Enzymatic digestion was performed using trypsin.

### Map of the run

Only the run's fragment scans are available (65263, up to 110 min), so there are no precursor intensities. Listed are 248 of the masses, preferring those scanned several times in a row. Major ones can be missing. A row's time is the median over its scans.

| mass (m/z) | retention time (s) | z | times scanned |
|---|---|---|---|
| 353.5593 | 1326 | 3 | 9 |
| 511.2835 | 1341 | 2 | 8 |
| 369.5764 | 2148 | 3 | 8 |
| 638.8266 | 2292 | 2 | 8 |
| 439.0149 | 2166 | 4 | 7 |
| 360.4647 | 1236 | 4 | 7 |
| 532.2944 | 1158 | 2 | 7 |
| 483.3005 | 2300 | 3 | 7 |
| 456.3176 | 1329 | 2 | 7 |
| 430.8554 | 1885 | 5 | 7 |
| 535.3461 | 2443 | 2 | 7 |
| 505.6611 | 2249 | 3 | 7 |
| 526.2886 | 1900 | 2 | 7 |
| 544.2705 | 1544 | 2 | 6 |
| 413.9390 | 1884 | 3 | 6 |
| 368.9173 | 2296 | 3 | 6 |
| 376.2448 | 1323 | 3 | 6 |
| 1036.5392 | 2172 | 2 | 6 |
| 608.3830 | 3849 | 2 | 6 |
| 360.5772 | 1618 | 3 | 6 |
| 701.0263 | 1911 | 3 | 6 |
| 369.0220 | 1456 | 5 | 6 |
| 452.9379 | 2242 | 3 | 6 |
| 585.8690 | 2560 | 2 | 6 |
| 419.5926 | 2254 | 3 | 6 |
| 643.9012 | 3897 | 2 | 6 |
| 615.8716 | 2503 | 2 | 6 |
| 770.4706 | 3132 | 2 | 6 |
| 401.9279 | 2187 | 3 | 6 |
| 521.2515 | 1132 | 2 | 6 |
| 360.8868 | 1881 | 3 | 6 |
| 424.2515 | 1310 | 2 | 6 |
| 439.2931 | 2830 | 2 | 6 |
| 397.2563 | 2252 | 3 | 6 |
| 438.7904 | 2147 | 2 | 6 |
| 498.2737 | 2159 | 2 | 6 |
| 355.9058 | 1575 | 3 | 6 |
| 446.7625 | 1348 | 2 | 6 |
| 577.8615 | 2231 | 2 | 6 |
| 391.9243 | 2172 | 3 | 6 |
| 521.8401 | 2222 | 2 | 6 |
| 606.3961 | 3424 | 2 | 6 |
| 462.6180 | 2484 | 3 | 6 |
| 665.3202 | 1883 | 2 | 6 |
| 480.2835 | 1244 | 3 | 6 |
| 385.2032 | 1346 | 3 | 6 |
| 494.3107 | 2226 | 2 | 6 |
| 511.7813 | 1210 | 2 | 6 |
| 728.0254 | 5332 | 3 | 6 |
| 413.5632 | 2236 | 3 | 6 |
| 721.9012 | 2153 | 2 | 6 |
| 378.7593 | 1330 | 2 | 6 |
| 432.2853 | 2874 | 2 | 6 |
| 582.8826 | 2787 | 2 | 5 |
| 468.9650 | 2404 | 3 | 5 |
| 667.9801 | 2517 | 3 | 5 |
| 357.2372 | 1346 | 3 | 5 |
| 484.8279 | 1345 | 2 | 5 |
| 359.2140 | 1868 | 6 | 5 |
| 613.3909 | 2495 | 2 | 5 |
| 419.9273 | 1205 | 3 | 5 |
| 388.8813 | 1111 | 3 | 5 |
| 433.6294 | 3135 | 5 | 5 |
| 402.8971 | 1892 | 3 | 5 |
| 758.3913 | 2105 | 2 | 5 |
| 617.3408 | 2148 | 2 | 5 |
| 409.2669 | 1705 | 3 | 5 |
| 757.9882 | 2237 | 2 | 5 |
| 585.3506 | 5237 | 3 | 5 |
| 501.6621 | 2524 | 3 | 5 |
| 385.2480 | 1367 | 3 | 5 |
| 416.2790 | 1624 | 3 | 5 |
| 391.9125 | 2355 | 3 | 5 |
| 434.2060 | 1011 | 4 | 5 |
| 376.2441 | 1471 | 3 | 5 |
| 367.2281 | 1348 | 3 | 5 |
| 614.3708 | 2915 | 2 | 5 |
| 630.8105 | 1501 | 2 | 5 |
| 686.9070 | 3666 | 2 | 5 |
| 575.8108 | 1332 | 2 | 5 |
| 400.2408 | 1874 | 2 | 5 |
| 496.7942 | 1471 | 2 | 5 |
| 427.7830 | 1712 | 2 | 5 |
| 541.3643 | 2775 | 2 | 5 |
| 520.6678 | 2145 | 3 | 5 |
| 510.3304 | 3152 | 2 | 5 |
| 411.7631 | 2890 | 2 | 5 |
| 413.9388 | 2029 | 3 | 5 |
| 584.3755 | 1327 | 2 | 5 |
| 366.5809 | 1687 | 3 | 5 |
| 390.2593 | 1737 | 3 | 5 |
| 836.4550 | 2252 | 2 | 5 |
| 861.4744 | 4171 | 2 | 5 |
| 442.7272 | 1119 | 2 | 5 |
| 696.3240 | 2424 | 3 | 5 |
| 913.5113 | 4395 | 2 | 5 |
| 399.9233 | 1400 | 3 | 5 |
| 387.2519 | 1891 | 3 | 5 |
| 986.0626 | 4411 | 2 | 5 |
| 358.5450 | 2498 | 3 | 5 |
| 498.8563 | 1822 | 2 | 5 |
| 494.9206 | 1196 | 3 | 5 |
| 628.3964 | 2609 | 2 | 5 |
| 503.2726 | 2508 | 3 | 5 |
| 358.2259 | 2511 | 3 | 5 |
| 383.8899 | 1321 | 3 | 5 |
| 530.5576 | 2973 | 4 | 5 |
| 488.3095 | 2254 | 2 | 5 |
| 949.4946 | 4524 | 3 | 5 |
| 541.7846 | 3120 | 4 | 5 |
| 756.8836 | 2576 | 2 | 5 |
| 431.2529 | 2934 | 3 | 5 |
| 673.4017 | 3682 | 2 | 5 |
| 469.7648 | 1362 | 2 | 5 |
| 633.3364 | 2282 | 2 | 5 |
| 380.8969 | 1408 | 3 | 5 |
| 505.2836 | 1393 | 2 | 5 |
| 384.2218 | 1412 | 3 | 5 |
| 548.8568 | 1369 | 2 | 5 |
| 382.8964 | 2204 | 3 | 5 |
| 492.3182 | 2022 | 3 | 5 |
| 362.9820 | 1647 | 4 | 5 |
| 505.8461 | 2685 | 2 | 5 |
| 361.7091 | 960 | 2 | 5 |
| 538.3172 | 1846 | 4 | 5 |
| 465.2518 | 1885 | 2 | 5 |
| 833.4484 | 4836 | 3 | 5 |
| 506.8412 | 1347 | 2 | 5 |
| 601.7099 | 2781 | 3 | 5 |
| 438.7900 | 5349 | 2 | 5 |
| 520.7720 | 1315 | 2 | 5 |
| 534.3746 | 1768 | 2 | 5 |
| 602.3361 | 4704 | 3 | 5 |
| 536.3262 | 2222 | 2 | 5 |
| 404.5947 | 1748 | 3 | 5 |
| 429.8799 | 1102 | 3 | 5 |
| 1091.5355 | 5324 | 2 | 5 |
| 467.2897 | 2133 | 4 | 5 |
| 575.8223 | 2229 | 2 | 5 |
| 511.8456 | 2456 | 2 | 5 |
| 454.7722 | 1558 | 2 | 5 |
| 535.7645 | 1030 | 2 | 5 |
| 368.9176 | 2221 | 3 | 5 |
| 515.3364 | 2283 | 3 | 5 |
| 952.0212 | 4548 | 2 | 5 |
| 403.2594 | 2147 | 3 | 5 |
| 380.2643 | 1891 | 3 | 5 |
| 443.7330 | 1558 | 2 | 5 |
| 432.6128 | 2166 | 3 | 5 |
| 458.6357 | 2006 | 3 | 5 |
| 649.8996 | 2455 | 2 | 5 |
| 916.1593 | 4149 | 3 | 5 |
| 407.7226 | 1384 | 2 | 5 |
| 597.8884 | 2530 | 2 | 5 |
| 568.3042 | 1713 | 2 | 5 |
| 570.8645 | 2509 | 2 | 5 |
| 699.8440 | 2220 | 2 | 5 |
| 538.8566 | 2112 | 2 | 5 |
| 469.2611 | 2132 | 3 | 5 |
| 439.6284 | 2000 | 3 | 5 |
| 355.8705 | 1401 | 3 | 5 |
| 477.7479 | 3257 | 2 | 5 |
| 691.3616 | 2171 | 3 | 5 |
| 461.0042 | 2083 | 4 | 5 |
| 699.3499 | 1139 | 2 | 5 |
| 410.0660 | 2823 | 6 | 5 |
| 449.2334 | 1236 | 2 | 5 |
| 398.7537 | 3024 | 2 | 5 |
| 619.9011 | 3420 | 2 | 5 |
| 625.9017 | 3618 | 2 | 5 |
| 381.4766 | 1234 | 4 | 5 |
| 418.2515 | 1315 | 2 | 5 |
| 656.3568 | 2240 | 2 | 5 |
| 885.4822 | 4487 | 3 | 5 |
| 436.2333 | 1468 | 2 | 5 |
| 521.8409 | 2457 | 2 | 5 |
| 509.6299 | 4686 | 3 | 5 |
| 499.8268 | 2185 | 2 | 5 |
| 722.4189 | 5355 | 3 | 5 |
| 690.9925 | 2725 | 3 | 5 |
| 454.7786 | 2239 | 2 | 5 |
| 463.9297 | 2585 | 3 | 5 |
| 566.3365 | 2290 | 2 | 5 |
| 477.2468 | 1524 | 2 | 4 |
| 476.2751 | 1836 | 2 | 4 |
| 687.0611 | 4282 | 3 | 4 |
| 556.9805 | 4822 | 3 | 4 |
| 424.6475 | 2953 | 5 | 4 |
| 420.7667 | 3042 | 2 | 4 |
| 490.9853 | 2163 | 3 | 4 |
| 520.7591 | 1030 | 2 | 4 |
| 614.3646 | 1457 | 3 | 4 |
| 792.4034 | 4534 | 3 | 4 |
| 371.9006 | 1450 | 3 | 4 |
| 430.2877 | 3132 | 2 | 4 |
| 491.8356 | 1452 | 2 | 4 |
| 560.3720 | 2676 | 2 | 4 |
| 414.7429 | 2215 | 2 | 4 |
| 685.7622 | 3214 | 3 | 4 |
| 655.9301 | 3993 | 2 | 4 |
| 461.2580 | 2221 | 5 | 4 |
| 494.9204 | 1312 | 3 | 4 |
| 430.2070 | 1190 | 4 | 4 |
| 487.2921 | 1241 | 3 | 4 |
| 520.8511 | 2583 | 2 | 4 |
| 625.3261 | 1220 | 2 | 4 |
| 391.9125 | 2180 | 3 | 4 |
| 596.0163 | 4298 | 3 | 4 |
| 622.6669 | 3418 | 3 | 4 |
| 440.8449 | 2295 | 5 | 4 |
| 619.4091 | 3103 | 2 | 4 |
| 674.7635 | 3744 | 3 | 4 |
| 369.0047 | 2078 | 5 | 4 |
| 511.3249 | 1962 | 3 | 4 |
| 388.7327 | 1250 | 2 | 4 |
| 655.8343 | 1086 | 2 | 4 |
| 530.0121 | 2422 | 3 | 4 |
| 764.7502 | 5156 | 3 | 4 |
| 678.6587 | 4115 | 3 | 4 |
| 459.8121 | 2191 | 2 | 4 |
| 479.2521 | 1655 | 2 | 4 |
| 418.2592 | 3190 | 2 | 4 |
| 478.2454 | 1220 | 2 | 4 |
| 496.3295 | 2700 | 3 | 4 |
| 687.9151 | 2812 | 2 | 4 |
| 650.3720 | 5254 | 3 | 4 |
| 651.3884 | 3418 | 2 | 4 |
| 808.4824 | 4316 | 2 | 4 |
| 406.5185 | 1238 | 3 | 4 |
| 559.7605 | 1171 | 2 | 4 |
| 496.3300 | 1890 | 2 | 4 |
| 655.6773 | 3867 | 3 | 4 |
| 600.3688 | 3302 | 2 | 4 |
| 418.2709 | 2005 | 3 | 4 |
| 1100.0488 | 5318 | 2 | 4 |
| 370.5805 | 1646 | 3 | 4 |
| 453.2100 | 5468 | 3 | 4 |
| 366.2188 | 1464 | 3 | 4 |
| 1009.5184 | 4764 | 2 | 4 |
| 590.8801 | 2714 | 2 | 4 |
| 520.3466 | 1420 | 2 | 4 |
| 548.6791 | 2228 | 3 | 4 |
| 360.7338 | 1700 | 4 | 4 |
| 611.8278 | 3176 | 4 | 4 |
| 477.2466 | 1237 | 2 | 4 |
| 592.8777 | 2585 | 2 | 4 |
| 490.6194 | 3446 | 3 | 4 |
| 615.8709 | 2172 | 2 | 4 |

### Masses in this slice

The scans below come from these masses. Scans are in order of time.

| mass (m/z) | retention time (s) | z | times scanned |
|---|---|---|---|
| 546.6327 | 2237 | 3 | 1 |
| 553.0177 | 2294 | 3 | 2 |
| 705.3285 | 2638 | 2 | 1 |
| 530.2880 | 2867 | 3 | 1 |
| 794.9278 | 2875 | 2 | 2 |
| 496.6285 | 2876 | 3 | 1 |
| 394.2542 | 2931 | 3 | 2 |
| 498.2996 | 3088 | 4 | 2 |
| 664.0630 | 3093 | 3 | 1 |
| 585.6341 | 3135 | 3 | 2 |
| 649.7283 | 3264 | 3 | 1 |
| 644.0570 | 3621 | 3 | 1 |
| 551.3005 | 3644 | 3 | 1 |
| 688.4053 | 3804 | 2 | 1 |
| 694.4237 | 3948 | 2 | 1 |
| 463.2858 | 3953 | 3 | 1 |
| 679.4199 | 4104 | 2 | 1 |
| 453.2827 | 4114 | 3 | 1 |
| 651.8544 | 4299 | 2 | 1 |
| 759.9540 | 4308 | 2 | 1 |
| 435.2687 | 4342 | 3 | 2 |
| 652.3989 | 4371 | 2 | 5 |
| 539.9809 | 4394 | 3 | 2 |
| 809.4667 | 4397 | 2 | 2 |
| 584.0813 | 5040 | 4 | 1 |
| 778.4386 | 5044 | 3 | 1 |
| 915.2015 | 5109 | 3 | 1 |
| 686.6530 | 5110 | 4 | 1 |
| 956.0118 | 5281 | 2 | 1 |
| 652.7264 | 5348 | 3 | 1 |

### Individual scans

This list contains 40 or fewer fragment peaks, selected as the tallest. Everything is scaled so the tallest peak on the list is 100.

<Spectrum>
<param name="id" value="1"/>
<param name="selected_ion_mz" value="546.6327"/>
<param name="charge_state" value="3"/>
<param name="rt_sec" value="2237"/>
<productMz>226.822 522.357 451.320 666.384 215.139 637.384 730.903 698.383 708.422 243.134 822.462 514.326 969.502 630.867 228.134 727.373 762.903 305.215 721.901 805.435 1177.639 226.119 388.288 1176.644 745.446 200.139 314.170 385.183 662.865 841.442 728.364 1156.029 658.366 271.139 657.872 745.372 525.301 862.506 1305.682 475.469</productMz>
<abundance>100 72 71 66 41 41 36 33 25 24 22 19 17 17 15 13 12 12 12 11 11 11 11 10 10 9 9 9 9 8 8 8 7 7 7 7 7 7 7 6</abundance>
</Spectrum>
Peaks accounted for:
ion	m/z
a2	215.139
b2	243.134
cleaved tag	305.215
b3	314.170
y1	451.320
y2	522.357
precursor-CH4SO^3+	525.301
y8-CH4SO^2+	630.867
y8^2+	662.865
y9-CH4SO^2+	666.384
y9^2+	698.383
y10-CH4SO^2+	730.903
y10^2+	762.903
b7	841.442
b8	969.502
Top hit: LEALREEQM[+15.9949]AK[+304.2071]
Match confidence: 99%

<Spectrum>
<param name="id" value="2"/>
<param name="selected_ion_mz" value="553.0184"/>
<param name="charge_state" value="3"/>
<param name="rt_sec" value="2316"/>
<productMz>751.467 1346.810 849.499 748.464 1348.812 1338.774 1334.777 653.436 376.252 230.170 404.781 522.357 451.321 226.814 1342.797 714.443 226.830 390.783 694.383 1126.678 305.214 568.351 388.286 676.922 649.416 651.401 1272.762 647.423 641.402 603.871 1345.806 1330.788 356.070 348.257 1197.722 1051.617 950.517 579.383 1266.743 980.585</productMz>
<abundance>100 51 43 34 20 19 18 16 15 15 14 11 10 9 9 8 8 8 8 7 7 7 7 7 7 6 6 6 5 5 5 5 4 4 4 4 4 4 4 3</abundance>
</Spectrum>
Peaks accounted for:
ion	m/z
cleaved tag	305.214
a1	348.257
b1	376.252
b2^2+	404.781
y1	451.321
y2	522.357
b5^2+	568.351
b6^2+	603.871
y6^2+	641.402
y3	651.401
y5	849.499
Top hit: [+304.2071]-AK[+304.2071]TPEAK[+304.2071]
Match confidence: 99%

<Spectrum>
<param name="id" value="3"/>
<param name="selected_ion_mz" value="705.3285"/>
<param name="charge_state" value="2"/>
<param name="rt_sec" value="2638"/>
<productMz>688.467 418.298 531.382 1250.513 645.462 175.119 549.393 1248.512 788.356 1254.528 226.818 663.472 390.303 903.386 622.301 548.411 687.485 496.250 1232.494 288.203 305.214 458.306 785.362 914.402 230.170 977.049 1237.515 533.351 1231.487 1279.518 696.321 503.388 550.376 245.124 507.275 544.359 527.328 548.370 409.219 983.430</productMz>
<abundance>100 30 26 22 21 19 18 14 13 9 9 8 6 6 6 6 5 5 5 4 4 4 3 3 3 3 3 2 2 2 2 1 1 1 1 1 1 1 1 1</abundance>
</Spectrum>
Peaks accounted for:
ion	m/z
y1	175.119
y2-NH3	245.124
cleaved tag	305.214
y3	409.219
y4	496.250
b2	507.275
b3	622.301
precursor-H2O^2+	696.321
b4	785.362
y6	788.356
y7	903.386
b5	914.402
b6-H2O	983.430
Top hit: [+304.2071]-SDDYESFSR
Match confidence: 99%

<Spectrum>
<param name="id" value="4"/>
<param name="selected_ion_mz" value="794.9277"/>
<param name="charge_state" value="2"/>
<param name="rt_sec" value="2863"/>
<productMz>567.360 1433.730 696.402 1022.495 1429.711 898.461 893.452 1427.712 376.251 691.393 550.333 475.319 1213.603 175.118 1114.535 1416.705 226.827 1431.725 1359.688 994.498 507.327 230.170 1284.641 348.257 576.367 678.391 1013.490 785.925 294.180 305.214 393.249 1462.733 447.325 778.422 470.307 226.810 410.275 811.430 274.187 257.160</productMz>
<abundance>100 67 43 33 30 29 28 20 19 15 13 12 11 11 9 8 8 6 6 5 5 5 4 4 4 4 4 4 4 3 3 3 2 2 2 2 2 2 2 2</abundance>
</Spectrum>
Peaks accounted for:
ion	m/z
y1	175.118
y2-NH3	257.160
y2	274.187
internal PPV	294.180
cleaved tag	305.214
a1	348.257
b1	376.251
internal PPVV	393.249
a2	447.325
y4	470.307
b2	475.319
y5-NH3	550.333
y5	567.360
b3	576.367
y6-H2O	678.391
b4	691.393
y6	696.402
b5	778.422
precursor-H2O^2+	785.925
y7	811.430
b6	893.452
y8	898.461
a7	994.498
y9	1013.490
b7	1022.495
y10	1114.535
y11	1213.603
Top hit: [+304.2071]-AVTDSDEPPVVR
Match confidence: 99%

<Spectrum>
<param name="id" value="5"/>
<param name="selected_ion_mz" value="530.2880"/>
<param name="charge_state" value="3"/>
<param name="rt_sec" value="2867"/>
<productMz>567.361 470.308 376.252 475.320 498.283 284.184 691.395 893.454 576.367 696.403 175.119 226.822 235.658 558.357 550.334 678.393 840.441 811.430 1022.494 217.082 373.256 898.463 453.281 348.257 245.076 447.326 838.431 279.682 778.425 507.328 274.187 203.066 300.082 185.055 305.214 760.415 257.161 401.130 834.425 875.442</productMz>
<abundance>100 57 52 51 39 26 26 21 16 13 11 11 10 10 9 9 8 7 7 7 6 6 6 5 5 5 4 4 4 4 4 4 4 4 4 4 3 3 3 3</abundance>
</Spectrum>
Same neutral mass as scan 4, at another charge and at about the same time. Shared peaks include scan 4's b7, y1, y2, y4, y5, y6, y7 and y8.
Peaks accounted for:
ion	m/z
y1	175.119
internal DS-H2O	185.055
internal DS	203.066
internal TD	217.082
y4^2+	235.658
internal DE	245.076
y2-NH3	257.161
y2	274.187
y5^2+	284.184
cleaved tag	305.214
a1	348.257
y3	373.256
b1	376.252
a2	447.326
y4-NH3	453.281
y4	470.308
b2	475.320
y5-NH3	550.334
b3-H2O	558.357
y5	567.361
b3	576.367
y6-H2O	678.393
b4	691.395
y6	696.403
b5-H2O	760.415
b5	778.425
y7	811.430
b6-H2O	875.442
b6	893.454
y8	898.463
b7	1022.494
Top hit: [+304.2071]-AVTDSDEPPVVR
Match confidence: 99%

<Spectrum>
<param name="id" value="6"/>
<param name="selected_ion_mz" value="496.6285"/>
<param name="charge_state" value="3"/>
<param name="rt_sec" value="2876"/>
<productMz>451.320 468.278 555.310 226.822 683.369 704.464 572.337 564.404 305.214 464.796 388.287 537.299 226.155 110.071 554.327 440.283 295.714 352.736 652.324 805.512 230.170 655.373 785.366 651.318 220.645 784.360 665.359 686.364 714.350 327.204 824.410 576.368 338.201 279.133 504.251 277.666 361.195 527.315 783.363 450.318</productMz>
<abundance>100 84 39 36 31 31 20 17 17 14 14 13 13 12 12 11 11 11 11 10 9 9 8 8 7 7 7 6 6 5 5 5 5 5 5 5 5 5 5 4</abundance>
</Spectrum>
Peaks accounted for:
ion	m/z
cleaved tag	305.214
y4^2+	352.736
a1	440.283
y1	451.320
b1	468.278
a2	527.315
b2-H2O	537.299
b2	555.310
y2	564.404
a3	655.373
b3-H2O	665.359
b3	683.369
y4	704.464
y5	805.512
b5-NH3	824.410
Top hit: [+304.2071]-YSQTGT[-18.0106]LK[+304.2071]
Match confidence: 85%
Next best: [+304.2071]-YSQT[-18.0106]GTLK[+304.2071] [5%]

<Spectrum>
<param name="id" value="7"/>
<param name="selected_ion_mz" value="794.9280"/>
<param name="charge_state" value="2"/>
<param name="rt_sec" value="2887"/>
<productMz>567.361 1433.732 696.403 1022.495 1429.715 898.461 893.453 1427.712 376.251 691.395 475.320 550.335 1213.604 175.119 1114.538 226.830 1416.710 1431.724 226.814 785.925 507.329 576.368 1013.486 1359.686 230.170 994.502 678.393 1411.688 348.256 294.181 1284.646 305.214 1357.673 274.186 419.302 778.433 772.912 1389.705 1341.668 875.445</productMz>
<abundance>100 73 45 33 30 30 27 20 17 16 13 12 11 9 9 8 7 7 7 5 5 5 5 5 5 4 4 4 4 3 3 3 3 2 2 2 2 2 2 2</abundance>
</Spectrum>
Same precursor as scan 4 and at about the same time. Recurring here: scan 4's y1, y2, y5, y6, y8, y9, y10 and y11.
Peaks accounted for:
ion	m/z
y1	175.119
y2	274.186
internal PPV	294.181
cleaved tag	305.214
a1	348.256
b1	376.251
b2	475.320
y5-NH3	550.335
y5	567.361
b3	576.368
y6-H2O	678.393
b4	691.395
y6	696.403
b5	778.433
precursor-H2O^2+	785.925
b6-H2O	875.445
b6	893.453
y8	898.461
a7	994.502
y9	1013.486
b7	1022.495
y10	1114.538
y11	1213.604
Top hit: [+304.2071]-AVTDSDEPPVVR
Match confidence: 99%

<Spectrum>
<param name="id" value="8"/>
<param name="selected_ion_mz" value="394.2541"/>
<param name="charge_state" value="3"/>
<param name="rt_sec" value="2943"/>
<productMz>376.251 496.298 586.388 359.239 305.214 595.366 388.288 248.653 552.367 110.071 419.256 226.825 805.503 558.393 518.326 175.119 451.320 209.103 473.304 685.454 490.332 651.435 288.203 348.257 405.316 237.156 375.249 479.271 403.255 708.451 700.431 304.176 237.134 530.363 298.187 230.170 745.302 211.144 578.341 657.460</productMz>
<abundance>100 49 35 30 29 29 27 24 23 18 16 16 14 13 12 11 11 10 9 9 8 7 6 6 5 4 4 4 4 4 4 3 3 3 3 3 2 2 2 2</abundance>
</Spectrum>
Peaks accounted for:
ion	m/z
immonium H	110.071
y1	175.119
internal HA	209.103
internal PI	211.144
internal VH	237.134
y4^2+	248.653
y2	288.203
y5^2+	298.187
cleaved tag	305.214
a1	348.257
y3	359.239
b1	376.251
y7^2+	403.255
b2	473.304
y4-NH3	479.271
y4	496.298
a3	558.393
y5-NH3	578.341
b3	586.388
y5	595.366
a4	657.460
b4	685.454
y6	708.451
y7	805.503
Top hit: [+304.2071]-APIVHALR
Match confidence: 99%

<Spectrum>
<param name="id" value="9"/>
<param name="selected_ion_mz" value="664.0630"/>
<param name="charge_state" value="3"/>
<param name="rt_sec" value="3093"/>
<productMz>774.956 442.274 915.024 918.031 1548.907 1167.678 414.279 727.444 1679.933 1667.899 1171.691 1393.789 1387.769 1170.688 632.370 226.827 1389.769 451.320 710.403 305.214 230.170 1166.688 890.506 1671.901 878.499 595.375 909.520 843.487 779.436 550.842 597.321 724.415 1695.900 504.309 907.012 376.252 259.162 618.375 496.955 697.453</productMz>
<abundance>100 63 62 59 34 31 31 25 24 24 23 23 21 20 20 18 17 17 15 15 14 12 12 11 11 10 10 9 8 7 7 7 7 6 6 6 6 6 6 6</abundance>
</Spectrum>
Peaks accounted for:
ion	m/z
cleaved tag	305.214
a1	414.279
b1	442.274
b4^2+	550.842
b5^2+	632.370
y6	727.444
y10^2+	774.956
b9-NH3^2+	843.487
y7	890.506
y10	1548.907
Top hit: [+304.2071]-HPEK[+304.2071]YPQLTIR
Match confidence: 90%

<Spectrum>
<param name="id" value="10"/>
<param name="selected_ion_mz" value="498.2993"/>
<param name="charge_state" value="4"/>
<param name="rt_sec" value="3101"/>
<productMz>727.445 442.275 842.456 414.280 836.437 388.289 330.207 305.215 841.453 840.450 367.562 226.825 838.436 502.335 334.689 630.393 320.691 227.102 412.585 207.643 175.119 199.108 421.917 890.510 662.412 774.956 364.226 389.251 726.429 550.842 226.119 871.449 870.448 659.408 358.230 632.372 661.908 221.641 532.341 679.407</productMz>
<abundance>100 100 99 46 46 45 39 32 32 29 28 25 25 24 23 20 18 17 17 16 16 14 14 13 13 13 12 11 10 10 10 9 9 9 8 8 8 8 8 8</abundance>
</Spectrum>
The same neutral mass as scan 9, at another charge and at about the same time. Shared peaks include that scan's b1, b4^2+, b5^2+, y6, y7 and y10^2+.
Peaks accounted for:
ion	m/z
y1	175.119
internal PE-CO	199.108
b1^2+	221.641
internal PQ	226.119
internal PE	227.102
cleaved tag	305.215
b3^2+	334.689
y6^2+	364.226
b4^3+	367.562
y3	389.251
a1	414.280
b5^3+	421.917
b1	442.275
y4	502.335
b4^2+	550.842
y5	630.393
b5^2+	632.372
internal PEK[+304.2071]	659.408
y8^2+	661.908
y8^2+ 13C	662.412
y9^2+	726.429
y6	727.445
y10^2+	774.956
y7	890.510
Top hit: [+304.2071]-HPEK[+304.2071]YPQLTIR
Match confidence: 99%

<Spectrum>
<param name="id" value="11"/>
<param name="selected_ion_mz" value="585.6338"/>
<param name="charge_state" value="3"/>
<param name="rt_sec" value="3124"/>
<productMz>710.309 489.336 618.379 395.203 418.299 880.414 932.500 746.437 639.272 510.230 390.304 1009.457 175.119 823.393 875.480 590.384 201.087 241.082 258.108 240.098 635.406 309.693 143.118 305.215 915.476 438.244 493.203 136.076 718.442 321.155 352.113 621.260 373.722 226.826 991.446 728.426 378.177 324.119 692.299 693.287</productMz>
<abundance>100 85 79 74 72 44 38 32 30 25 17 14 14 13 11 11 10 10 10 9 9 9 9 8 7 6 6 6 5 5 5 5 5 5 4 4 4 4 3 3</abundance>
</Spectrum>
Peaks accounted for:
ion	m/z
immonium Y	136.076
y1	175.119
internal AE	201.087
internal EQ-H2O	240.098
internal EQ	258.108
cleaved tag	305.215
y2-NH3	321.155
y3-NH3	378.177
a1	390.304
y3	395.203
b1	418.299
b2	489.336
y4-NH3	493.203
y4	510.230
a3	590.384
b3	618.379
y5-H2O	621.260
y5	639.272
y6-H2O	692.299
y6-NH3	693.287
y6	710.309
a4	718.442
b4-H2O	728.426
b4	746.437
y7	823.393
b5	875.480
y8	880.414
b6-NH3	915.476
b6	932.500
y9-H2O	991.446
y9	1009.457
Top hit: [+304.2071]-IAEQEGIAEDGYR
Match confidence: 99%

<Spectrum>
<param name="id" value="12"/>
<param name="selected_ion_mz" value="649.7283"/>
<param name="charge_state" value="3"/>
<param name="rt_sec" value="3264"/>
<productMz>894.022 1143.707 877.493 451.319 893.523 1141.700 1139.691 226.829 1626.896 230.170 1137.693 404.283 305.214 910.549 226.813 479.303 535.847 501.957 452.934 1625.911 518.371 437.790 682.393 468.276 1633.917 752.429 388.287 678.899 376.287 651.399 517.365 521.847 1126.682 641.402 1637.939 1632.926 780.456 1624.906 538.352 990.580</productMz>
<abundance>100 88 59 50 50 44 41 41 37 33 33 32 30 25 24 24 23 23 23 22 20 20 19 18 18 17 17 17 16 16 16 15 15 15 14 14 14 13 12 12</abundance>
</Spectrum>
Peaks accounted for:
ion	m/z
cleaved tag	305.214
y1	451.319
b1	468.276
b3^2+	479.303
b4^2+	535.847
y3	651.399
y5	877.493
y6	990.580
Top hit: [+304.2071]-YGK[+304.2071]LPEAEK[+304.2071]
Match confidence: 99%

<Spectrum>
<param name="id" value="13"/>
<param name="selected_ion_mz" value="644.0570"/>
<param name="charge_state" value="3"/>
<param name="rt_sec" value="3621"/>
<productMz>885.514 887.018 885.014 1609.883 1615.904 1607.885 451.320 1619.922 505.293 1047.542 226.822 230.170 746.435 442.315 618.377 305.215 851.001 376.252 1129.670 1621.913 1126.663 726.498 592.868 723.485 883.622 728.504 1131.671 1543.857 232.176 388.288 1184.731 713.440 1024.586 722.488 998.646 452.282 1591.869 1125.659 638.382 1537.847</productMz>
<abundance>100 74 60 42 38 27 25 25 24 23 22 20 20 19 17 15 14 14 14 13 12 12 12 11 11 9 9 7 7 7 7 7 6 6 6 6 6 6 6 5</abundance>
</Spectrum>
Peaks accounted for:
ion	m/z
cleaved tag	305.215
b1	376.252
y2^2+	442.315
y1	451.320
b2	505.293
y4^2+	592.868
b3	618.377
precursor-NH3^3+	638.382
y6^2+	713.440
b4	746.435
y2	883.622
y3	998.646
b6	1047.542
y4	1184.731
Top hit: [+304.2071]-AELQWDK[+304.2071]K[+304.2071]
Match confidence: 70%
Next best: [+304.2071]-AEIQWDK[+304.2071]K[+304.2071] [30%]

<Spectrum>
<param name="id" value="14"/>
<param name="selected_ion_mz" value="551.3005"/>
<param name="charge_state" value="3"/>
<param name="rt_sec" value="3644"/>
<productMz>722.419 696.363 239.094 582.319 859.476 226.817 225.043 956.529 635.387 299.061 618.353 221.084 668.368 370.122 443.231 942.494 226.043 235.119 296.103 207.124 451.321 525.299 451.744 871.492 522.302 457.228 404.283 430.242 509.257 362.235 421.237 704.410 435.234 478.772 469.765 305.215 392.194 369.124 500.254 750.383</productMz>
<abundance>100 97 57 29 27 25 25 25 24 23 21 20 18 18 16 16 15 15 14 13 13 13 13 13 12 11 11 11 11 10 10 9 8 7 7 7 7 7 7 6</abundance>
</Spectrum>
Peaks accounted for:
ion	m/z
internal PH-CO	207.124
internal PH	235.119
cleaved tag	305.215
b1	362.235
y3-NH3	392.194
y7-H2O^2+	421.237
y7^2+	430.242
internal PHSL	435.234
b6-NH3^2+	457.228
y8-H2O^2+	469.765
y8^2+	478.772
b7-H2O^2+	500.254
b7^2+	509.257
y4	522.302
b2	525.299
b3	582.319
y5	635.387
a4	668.368
b4	696.363
y6-H2O	704.410
y6	722.419
y7	859.476
y8	956.529
Top hit: [+304.2071]-GYGNPHSLISFR
Match confidence: 99%

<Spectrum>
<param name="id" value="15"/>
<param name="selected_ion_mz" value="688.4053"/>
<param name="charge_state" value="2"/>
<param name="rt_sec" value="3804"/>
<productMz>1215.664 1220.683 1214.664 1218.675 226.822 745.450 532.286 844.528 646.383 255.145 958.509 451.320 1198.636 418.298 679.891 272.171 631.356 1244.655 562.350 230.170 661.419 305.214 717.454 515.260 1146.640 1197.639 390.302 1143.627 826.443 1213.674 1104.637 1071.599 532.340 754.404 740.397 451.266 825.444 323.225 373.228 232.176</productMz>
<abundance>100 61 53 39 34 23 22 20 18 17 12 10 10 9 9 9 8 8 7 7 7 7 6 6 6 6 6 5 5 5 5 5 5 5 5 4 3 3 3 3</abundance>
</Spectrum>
Peaks accounted for:
ion	m/z
y2-NH3	255.145
y2	272.171
cleaved tag	305.214
a1	390.302
b1	418.298
y4-NH3	515.260
y4	532.286
b2	532.340
y5	631.356
b3	646.383
precursor-NH3^2+	679.891
a4	717.454
b4	745.450
b5	844.528
y8	958.509
b7	1104.637
Top hit: [+304.2071]-LNNVVPYPR
Match confidence: 99%

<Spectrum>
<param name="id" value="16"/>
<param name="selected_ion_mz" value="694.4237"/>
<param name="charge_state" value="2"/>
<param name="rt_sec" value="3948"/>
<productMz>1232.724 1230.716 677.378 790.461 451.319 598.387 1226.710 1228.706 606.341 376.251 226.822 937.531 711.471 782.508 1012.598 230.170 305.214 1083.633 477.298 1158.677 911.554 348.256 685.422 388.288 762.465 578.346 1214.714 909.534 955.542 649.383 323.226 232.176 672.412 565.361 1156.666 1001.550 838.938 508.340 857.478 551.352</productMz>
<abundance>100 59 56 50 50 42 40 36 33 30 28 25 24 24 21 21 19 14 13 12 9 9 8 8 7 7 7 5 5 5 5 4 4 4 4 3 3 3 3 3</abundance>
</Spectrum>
Peaks accounted for:
ion	m/z
cleaved tag	305.214
a1	348.256
b1	376.251
y1	451.319
b2	477.298
a3	578.346
y2	598.387
b3	606.341
a4	649.383
b4	677.378
precursor-H2O^2+	685.422
y3	711.471
a5	762.465
y4	782.508
b5	790.461
a6	909.534
y5	911.554
b6	937.531
y6	1012.598
Top hit: [+304.2071]-ATEALFK[+304.2071]
Match confidence: 99%

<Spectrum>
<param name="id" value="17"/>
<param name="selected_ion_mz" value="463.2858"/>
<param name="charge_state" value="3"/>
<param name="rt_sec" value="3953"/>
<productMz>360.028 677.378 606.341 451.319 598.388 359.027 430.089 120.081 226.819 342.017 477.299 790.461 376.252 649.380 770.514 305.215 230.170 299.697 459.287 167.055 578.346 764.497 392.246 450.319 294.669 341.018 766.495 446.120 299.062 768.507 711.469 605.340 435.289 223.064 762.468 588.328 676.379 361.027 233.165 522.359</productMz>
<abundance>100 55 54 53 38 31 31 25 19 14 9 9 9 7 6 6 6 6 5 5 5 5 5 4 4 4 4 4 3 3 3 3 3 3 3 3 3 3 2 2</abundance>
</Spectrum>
Same neutral mass as scan 16, in a different charge state and at about the same time. Recurring here: scan 16's b1, b2, b3, b4, b5, y1, y2 and y3.
Peaks accounted for:
ion	m/z
immonium F	120.081
y2^2+	299.697
cleaved tag	305.215
b1	376.252
y1	451.319
b2-H2O	459.287
b2	477.299
a3	578.346
b3-H2O	588.328
y2	598.388
b3	606.341
a4	649.380
b4	677.378
y3	711.469
a5	762.468
y4-H2O	764.497
b5	790.461
Top hit: [+304.2071]-ATEALFK[+304.2071]
Match confidence: 99%

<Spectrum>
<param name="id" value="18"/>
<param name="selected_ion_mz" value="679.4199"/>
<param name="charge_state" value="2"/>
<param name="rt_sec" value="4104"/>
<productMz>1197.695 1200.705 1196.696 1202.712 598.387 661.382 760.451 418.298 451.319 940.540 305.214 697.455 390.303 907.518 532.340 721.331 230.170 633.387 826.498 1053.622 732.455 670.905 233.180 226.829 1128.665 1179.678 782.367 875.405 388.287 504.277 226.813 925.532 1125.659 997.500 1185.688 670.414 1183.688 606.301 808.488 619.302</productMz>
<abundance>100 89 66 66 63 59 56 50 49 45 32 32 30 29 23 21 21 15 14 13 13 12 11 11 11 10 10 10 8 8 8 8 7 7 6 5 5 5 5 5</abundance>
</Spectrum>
Peaks accounted for:
ion	m/z
cleaved tag	305.214
y1	451.319
b3	532.340
y2	598.387
a4	633.387
b4	661.382
precursor-H2O^2+	670.414
precursor-NH3^2+	670.905
y3	697.455
a5	732.455
b5	760.451
y4-H2O	808.488
y4	826.498
b6	907.518
Top hit: [+304.2071]-GAVEVFK[+304.2071]
Match confidence: 90%
Probably co-isolated: [+304.2071]-DGEDPGYTLYDLSER, charge 3, m/z 678.66; its peaks: y4 504.277, b3 606.301, y5 619.302, b4 721.331, y6 782.367, b6 875.405

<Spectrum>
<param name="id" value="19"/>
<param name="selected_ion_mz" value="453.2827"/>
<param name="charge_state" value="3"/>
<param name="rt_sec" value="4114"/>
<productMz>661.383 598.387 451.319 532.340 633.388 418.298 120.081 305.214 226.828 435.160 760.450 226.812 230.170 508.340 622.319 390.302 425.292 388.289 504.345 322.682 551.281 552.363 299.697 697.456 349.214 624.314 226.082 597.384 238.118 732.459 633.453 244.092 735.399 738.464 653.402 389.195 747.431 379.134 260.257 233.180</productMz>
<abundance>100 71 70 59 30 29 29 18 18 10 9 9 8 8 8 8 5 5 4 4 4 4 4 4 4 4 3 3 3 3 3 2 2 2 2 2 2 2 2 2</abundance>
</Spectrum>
Same neutral mass as scan 18, in a different charge state and at about the same time. Recurring here: scan 18's b3, b4, b5, y1, y2 and y3.
Peaks accounted for:
ion	m/z
immonium F	120.081
y2^2+	299.697
cleaved tag	305.214
y1	451.319
a3	504.345
b3	532.340
y2	598.387
a4	633.388
b4	661.383
y3	697.456
a5	732.459
b5	760.450
Top hit: [+304.2071]-GAVEVFK[+304.2071]
Match confidence: 90%

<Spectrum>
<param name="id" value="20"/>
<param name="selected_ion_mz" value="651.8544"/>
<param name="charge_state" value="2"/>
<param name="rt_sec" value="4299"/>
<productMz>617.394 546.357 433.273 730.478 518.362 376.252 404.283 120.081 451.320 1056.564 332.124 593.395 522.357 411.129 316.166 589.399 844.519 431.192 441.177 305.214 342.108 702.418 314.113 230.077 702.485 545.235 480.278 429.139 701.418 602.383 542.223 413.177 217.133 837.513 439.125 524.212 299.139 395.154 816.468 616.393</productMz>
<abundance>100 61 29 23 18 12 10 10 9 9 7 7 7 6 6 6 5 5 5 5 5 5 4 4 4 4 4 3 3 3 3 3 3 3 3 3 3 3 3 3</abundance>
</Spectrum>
Peaks accounted for: no assignments
Top hit: unknown

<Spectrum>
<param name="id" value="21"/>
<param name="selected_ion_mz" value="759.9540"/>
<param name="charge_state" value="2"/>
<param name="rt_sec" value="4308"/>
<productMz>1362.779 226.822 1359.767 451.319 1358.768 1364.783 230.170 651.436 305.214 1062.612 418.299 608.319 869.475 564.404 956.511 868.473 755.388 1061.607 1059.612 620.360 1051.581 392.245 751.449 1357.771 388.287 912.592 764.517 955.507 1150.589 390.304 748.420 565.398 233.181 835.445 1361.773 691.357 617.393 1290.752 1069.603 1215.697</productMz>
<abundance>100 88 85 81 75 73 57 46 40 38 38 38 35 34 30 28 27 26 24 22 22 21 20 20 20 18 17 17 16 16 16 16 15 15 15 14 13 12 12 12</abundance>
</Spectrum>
Peaks accounted for:
ion	m/z
cleaved tag	305.214
b1	392.245
y1	451.319
y2	564.404
b3	608.319
y3	651.436
precursor-NH3^2+	751.449
b4	755.388
y4	764.517
b5	868.473
b6	955.507
Top hit: [+304.2071]-SSEFLSLK[+304.2071]
Match confidence: 99%

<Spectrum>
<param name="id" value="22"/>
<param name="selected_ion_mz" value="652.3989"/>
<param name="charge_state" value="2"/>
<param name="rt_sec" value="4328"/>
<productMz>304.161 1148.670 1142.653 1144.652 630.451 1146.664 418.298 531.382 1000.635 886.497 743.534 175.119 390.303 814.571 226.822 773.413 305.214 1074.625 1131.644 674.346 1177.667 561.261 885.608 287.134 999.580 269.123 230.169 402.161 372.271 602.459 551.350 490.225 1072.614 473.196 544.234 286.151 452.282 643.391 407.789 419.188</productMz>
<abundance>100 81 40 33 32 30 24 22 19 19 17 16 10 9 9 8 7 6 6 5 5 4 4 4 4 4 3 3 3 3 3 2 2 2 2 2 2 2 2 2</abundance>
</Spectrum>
Peaks accounted for:
ion	m/z
y1	175.119
y2-H2O	286.151
y2-NH3	287.134
y2	304.161
cleaved tag	305.214
a1	390.303
y3-NH3	402.161
b1	418.298
y3	419.188
y4-NH3	473.196
y4	490.225
b2	531.382
y5-NH3	544.234
y5	561.261
a3	602.459
b3	630.451
precursor-H2O^2+	643.391
y6	674.346
b4	743.534
y7	773.413
b5	814.571
b6	885.608
y8	886.497
b7	1000.635
Top hit: [+304.2071]-ILVIAADER
Match confidence: 99%

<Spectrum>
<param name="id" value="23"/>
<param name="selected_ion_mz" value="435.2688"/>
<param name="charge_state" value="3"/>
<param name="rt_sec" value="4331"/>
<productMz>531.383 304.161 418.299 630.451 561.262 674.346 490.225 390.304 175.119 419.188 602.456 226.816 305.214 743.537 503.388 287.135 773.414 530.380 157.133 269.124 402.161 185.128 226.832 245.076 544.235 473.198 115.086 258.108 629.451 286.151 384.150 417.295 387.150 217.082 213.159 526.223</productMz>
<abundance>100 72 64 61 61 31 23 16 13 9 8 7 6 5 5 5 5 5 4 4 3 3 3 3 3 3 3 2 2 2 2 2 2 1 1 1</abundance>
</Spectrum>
The same neutral mass as scan 22, at another charge and at about the same time. The peaks in common include that scan's b4, y1, y2, y3, y4, y5, y6 and y7.
Peaks accounted for:
ion	m/z
internal IA-CO	157.133
y1	175.119
internal IA	185.128
internal LV	213.159
internal DE-CO	217.082
internal DE	245.076
internal AAD	258.108
y2-H2O	286.151
y2-NH3	287.135
y2	304.161
cleaved tag	305.214
internal AADE	387.150
a1	390.304
y3-NH3	402.161
b1	418.299
y3	419.188
y4-NH3	473.198
y4	490.225
a2	503.388
b2	531.383
y5-NH3	544.235
y5	561.262
a3	602.456
b3	630.451
y6	674.346
b4	743.537
y7	773.414
Top hit: [+304.2071]-ILVIAADER
Match confidence: 99%

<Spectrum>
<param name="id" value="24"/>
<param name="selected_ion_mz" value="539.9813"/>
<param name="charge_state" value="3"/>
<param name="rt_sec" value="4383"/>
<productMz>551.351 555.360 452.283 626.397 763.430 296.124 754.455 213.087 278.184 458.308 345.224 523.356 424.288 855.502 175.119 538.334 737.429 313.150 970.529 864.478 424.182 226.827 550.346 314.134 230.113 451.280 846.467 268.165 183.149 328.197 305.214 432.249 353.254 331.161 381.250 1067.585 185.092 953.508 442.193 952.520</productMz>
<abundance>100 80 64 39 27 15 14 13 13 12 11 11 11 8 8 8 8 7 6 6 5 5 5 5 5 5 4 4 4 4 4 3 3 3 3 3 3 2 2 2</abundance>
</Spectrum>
Peaks accounted for:
ion	m/z
y1	175.119
internal PD-CO	185.092
internal PD	213.087
internal TQ	230.113
internal PLG	268.165
y5^2+	278.184
internal PDT-H2O	296.124
cleaved tag	305.214
internal PDT	314.134
y3-NH3	328.197
y3	345.224
internal PLGI	381.250
a1	424.288
internal PDTQ	442.193
b1	452.283
y4	458.308
a2	523.356
y5-NH3	538.334
b2	551.351
y5	555.360
y6	626.397
y7-NH3	737.429
y7	754.455
b4	763.430
b5-H2O	846.467
y8	855.502
b5	864.478
y9-H2O	952.520
y9-NH3	953.508
y9	970.529
y10	1067.585
Top hit: [+304.2071]-FVPDTQAPLGIR
Match confidence: 99%

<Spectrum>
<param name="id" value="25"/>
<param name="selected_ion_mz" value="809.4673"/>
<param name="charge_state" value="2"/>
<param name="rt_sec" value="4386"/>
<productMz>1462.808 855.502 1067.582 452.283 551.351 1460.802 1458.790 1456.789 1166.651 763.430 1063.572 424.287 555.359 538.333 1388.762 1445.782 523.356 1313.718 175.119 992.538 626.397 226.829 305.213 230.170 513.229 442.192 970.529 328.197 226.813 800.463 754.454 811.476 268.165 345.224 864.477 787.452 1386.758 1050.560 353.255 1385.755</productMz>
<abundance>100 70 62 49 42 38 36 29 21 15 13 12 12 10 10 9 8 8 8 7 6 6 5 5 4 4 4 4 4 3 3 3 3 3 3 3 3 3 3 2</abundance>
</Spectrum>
Same neutral mass as scan 24, in a different charge state and at about the same time. The peaks in common include that scan's y1, y3, y5, y6, y7, y8, y9 and y10.
Peaks accounted for:
ion	m/z
y1	175.119
internal PLG	268.165
cleaved tag	305.213
y3-NH3	328.197
y3	345.224
a1	424.287
internal PDTQ	442.192
b1	452.283
internal PDTQA	513.229
a2	523.356
y5-NH3	538.333
b2	551.351
y5	555.359
y6	626.397
y7	754.454
b4	763.430
precursor-H2O^2+	800.463
y8	855.502
b5	864.477
y9	970.529
b6	992.538
y10-NH3	1050.560
b7	1063.572
y10	1067.582
y11	1166.651
Top hit: [+304.2071]-FVPDTQAPLGIR
Match confidence: 99%

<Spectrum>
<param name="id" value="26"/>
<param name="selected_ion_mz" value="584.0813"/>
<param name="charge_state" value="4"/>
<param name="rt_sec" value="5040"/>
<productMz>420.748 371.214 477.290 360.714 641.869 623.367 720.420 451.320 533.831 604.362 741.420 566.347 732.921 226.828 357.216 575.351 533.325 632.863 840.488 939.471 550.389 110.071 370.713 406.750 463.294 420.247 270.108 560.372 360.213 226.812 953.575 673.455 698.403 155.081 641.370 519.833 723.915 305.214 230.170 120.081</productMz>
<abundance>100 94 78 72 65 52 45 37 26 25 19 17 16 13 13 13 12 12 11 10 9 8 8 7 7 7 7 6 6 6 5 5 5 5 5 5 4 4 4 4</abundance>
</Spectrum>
Peaks accounted for:
ion	m/z
immonium H	110.071
internal PG	155.081
internal PGD	270.108
cleaved tag	305.214
y4^2+	360.714
b4^2+	371.214
b5^2+	420.748
y1	451.320
b6^2+	477.290
b2	533.325
b7^2+	533.831
y2	566.347
b8-H2O^2+	575.351
b3	604.362
y3	623.367
b9-H2O^2+	632.863
b9^2+	641.869
y4	720.420
b11-H2O^2+	732.921
b4	741.420
b5	840.488
b6	953.575
Top hit: [+304.2071]-LDAHVLITDLSMPGDK[+304.2071]
Match confidence: 99%

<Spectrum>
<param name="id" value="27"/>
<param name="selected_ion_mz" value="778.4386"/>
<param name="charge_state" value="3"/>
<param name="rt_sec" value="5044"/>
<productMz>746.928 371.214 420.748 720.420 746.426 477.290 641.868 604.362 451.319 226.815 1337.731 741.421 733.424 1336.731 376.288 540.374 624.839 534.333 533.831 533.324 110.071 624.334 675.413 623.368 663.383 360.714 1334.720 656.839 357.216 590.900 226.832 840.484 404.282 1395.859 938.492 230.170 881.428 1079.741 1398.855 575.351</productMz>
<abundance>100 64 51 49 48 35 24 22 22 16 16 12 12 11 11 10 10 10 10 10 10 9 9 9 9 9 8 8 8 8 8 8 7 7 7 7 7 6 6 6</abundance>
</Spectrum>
The same neutral mass as scan 26, in a different charge state and at about the same time. Shared peaks include scan 26's b5^2+, b6^2+, b7^2+, b9^2+, y1, y3, y4 and y4^2+.
Peaks accounted for:
ion	m/z
immonium H	110.071
y4^2+	360.714
b4^2+	371.214
b5^2+	420.748
y1	451.319
b6^2+	477.290
b2	533.324
b7^2+	533.831
b7^2+ 13C	534.333
b8-H2O^2+	575.351
b3	604.362
y3	623.368
b9^2+	641.868
y4	720.420
b4	741.421
b5	840.484
y6	938.492
Top hit: [+304.2071]-LDAHVLITDLSMPGDK[+304.2071]
Match confidence: 99%

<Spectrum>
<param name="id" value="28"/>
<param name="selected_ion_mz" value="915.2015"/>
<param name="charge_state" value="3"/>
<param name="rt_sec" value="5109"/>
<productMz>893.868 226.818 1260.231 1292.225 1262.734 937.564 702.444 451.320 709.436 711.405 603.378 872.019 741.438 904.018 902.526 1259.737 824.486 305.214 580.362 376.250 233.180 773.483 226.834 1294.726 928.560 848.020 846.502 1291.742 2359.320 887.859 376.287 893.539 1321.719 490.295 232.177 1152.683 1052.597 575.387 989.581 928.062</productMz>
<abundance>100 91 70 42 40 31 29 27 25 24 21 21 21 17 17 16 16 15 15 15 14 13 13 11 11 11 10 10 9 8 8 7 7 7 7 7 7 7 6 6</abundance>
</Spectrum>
Peaks accounted for:
ion	m/z
cleaved tag	305.214
b1	376.250
y1	451.320
b2	490.295
a3	575.387
y2	580.362
b3	603.378
b4	702.444
y3	711.405
b8^2+	741.438
b5	773.483
y4	824.486
b10^2+	846.502
y9^2+	848.020
precursor-CH4SO^3+	893.868
b6	902.526
b11^2+	904.018
y5	937.564
y6	1052.597
y8	1262.734
Top hit: [+304.2071]-ANLVAEM[+15.9949]K[+304.2071]PLDILMEK[+304.2071]
Match confidence: 98%

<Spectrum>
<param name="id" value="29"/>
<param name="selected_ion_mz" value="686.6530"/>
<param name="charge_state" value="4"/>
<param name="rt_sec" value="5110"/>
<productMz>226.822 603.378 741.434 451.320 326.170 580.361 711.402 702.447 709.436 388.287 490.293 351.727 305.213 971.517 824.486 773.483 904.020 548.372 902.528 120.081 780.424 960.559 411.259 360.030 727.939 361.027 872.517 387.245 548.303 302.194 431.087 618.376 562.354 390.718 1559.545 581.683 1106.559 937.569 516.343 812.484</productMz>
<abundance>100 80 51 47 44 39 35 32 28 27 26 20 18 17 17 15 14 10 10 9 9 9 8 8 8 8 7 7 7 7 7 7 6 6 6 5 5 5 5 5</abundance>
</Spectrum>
The same neutral mass as scan 28, in a different charge state and at about the same time. Recurring here: scan 28's b6, b8^2+, b11^2+, y1, y2, y3, y4 and y5.
Peaks accounted for:
ion	m/z
cleaved tag	305.213
internal PLD	326.170
y1	451.320
b2	490.293
y2-H2O	562.354
y2	580.361
b3	603.378
b4	702.447
y3	711.402
b8^2+	741.434
b5	773.483
internal AEM[+15.9949]K[+304.2071]	780.424
y4	824.486
b6	902.528
b11^2+	904.020
y5	937.569
b12^2+	960.559
Top hit: [+304.2071]-ANLVAEM[+15.9949]K[+304.2071]PLDILMEK[+304.2071]
Match confidence: 99%

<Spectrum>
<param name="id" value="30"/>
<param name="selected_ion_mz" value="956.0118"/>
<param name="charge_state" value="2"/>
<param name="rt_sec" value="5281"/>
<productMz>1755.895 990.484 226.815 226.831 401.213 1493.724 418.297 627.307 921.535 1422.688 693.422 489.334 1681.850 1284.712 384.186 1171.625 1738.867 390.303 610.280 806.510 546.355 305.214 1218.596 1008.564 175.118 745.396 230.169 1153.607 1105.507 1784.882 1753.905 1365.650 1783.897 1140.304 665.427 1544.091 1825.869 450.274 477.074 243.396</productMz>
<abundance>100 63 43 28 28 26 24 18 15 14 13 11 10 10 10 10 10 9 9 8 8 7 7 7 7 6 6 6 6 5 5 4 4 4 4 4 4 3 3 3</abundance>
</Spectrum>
Peaks accounted for:
ion	m/z
y1	175.118
cleaved tag	305.214
y3-NH3	384.186
a1	390.303
y3	401.213
b1	418.297
b2	489.334
b3	546.355
y5-NH3	610.280
y5	627.307
a4	665.427
b4	693.422
b5	806.510
b6	921.535
y8	990.484
b7	1008.564
y9	1105.507
b8-H2O	1153.607
b8	1171.625
y10	1218.596
b9	1284.712
y12	1422.688
y13	1493.724
Top hit: [+304.2071]-LAGFLDSYIPEPER
Match confidence: 99%

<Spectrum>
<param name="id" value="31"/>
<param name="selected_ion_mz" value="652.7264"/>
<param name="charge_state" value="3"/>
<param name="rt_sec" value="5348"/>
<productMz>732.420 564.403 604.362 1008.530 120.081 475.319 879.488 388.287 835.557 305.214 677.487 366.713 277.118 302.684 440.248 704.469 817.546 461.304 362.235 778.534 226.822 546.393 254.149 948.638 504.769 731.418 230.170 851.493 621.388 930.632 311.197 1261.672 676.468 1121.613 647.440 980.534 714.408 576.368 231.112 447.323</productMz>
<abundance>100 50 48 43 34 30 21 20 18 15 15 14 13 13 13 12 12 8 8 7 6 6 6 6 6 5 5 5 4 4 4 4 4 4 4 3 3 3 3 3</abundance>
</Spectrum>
Peaks accounted for:
ion	m/z
immonium F	120.081
internal FE	277.118
cleaved tag	305.214
b1	362.235
a2	447.323
b2	475.319
y2-H2O	546.393
y2	564.403
a3	576.368
b3	604.362
internal TLK[+304.2071]	647.440
y3	677.487
b4-H2O	714.408
b4	732.420
y4	778.534
y5-H2O	817.546
y5	835.557
a5	851.493
b5	879.488
y6-H2O	930.632
y6	948.638
a6	980.534
b6	1008.530
b7	1121.613
b9-H2O	1261.672
Top hit: [+304.2071]-GLEQFELGTLK[+304.2071]L
Match confidence: 99%

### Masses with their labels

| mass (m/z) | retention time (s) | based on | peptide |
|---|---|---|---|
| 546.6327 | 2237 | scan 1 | LEALREEQM[+15.9949]AK[+304.2071] |
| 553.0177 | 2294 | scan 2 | [+304.2071]-AK[+304.2071]TPEAK[+304.2071] |
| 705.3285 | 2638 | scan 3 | [+304.2071]-SDDYESFSR |
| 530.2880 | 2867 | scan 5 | [+304.2071]-AVTDSDEPPVVR |
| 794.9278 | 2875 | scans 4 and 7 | [+304.2071]-AVTDSDEPPVVR |
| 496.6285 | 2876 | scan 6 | [+304.2071]-YSQTGT[-18.0106]LK[+304.2071] (site uncertain) |
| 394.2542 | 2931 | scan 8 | [+304.2071]-APIVHALR |
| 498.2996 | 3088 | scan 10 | [+304.2071]-HPEK[+304.2071]YPQLTIR |
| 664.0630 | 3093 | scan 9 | [+304.2071]-HPEK[+304.2071]YPQLTIR |
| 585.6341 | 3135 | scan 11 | [+304.2071]-IAEQEGIAEDGYR |
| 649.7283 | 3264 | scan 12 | [+304.2071]-YGK[+304.2071]LPEAEK[+304.2071] |
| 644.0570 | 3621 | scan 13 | [+304.2071]-AELQWDK[+304.2071]K[+304.2071] (I or L uncertain) |
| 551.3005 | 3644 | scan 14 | [+304.2071]-GYGNPHSLISFR |
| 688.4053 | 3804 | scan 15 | [+304.2071]-LNNVVPYPR |
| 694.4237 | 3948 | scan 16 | [+304.2071]-ATEALFK[+304.2071] |
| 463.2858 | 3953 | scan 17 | [+304.2071]-ATEALFK[+304.2071] |
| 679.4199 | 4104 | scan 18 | [+304.2071]-GAVEVFK[+304.2071] |
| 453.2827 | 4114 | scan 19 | [+304.2071]-GAVEVFK[+304.2071] |
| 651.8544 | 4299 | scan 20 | unassigned |
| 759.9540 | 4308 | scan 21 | [+304.2071]-SSEFLSLK[+304.2071] |
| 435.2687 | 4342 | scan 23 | [+304.2071]-ILVIAADER |
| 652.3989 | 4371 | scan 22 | [+304.2071]-ILVIAADER |
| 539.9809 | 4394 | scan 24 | [+304.2071]-FVPDTQAPLGIR |
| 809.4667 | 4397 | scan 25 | [+304.2071]-FVPDTQAPLGIR |
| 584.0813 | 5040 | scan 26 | [+304.2071]-LDAHVLITDLSMPGDK[+304.2071] |
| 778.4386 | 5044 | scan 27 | [+304.2071]-LDAHVLITDLSMPGDK[+304.2071] |
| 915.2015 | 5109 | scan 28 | [+304.2071]-ANLVAEM[+15.9949]K[+304.2071]PLDILMEK[+304.2071] |
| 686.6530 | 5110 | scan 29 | [+304.2071]-ANLVAEM[+15.9949]K[+304.2071]PLDILMEK[+304.2071] |
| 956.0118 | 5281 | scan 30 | [+304.2071]-LAGFLDSYIPEPER |
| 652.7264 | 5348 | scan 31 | [+304.2071]-GLEQFELGTLK[+304.2071]L |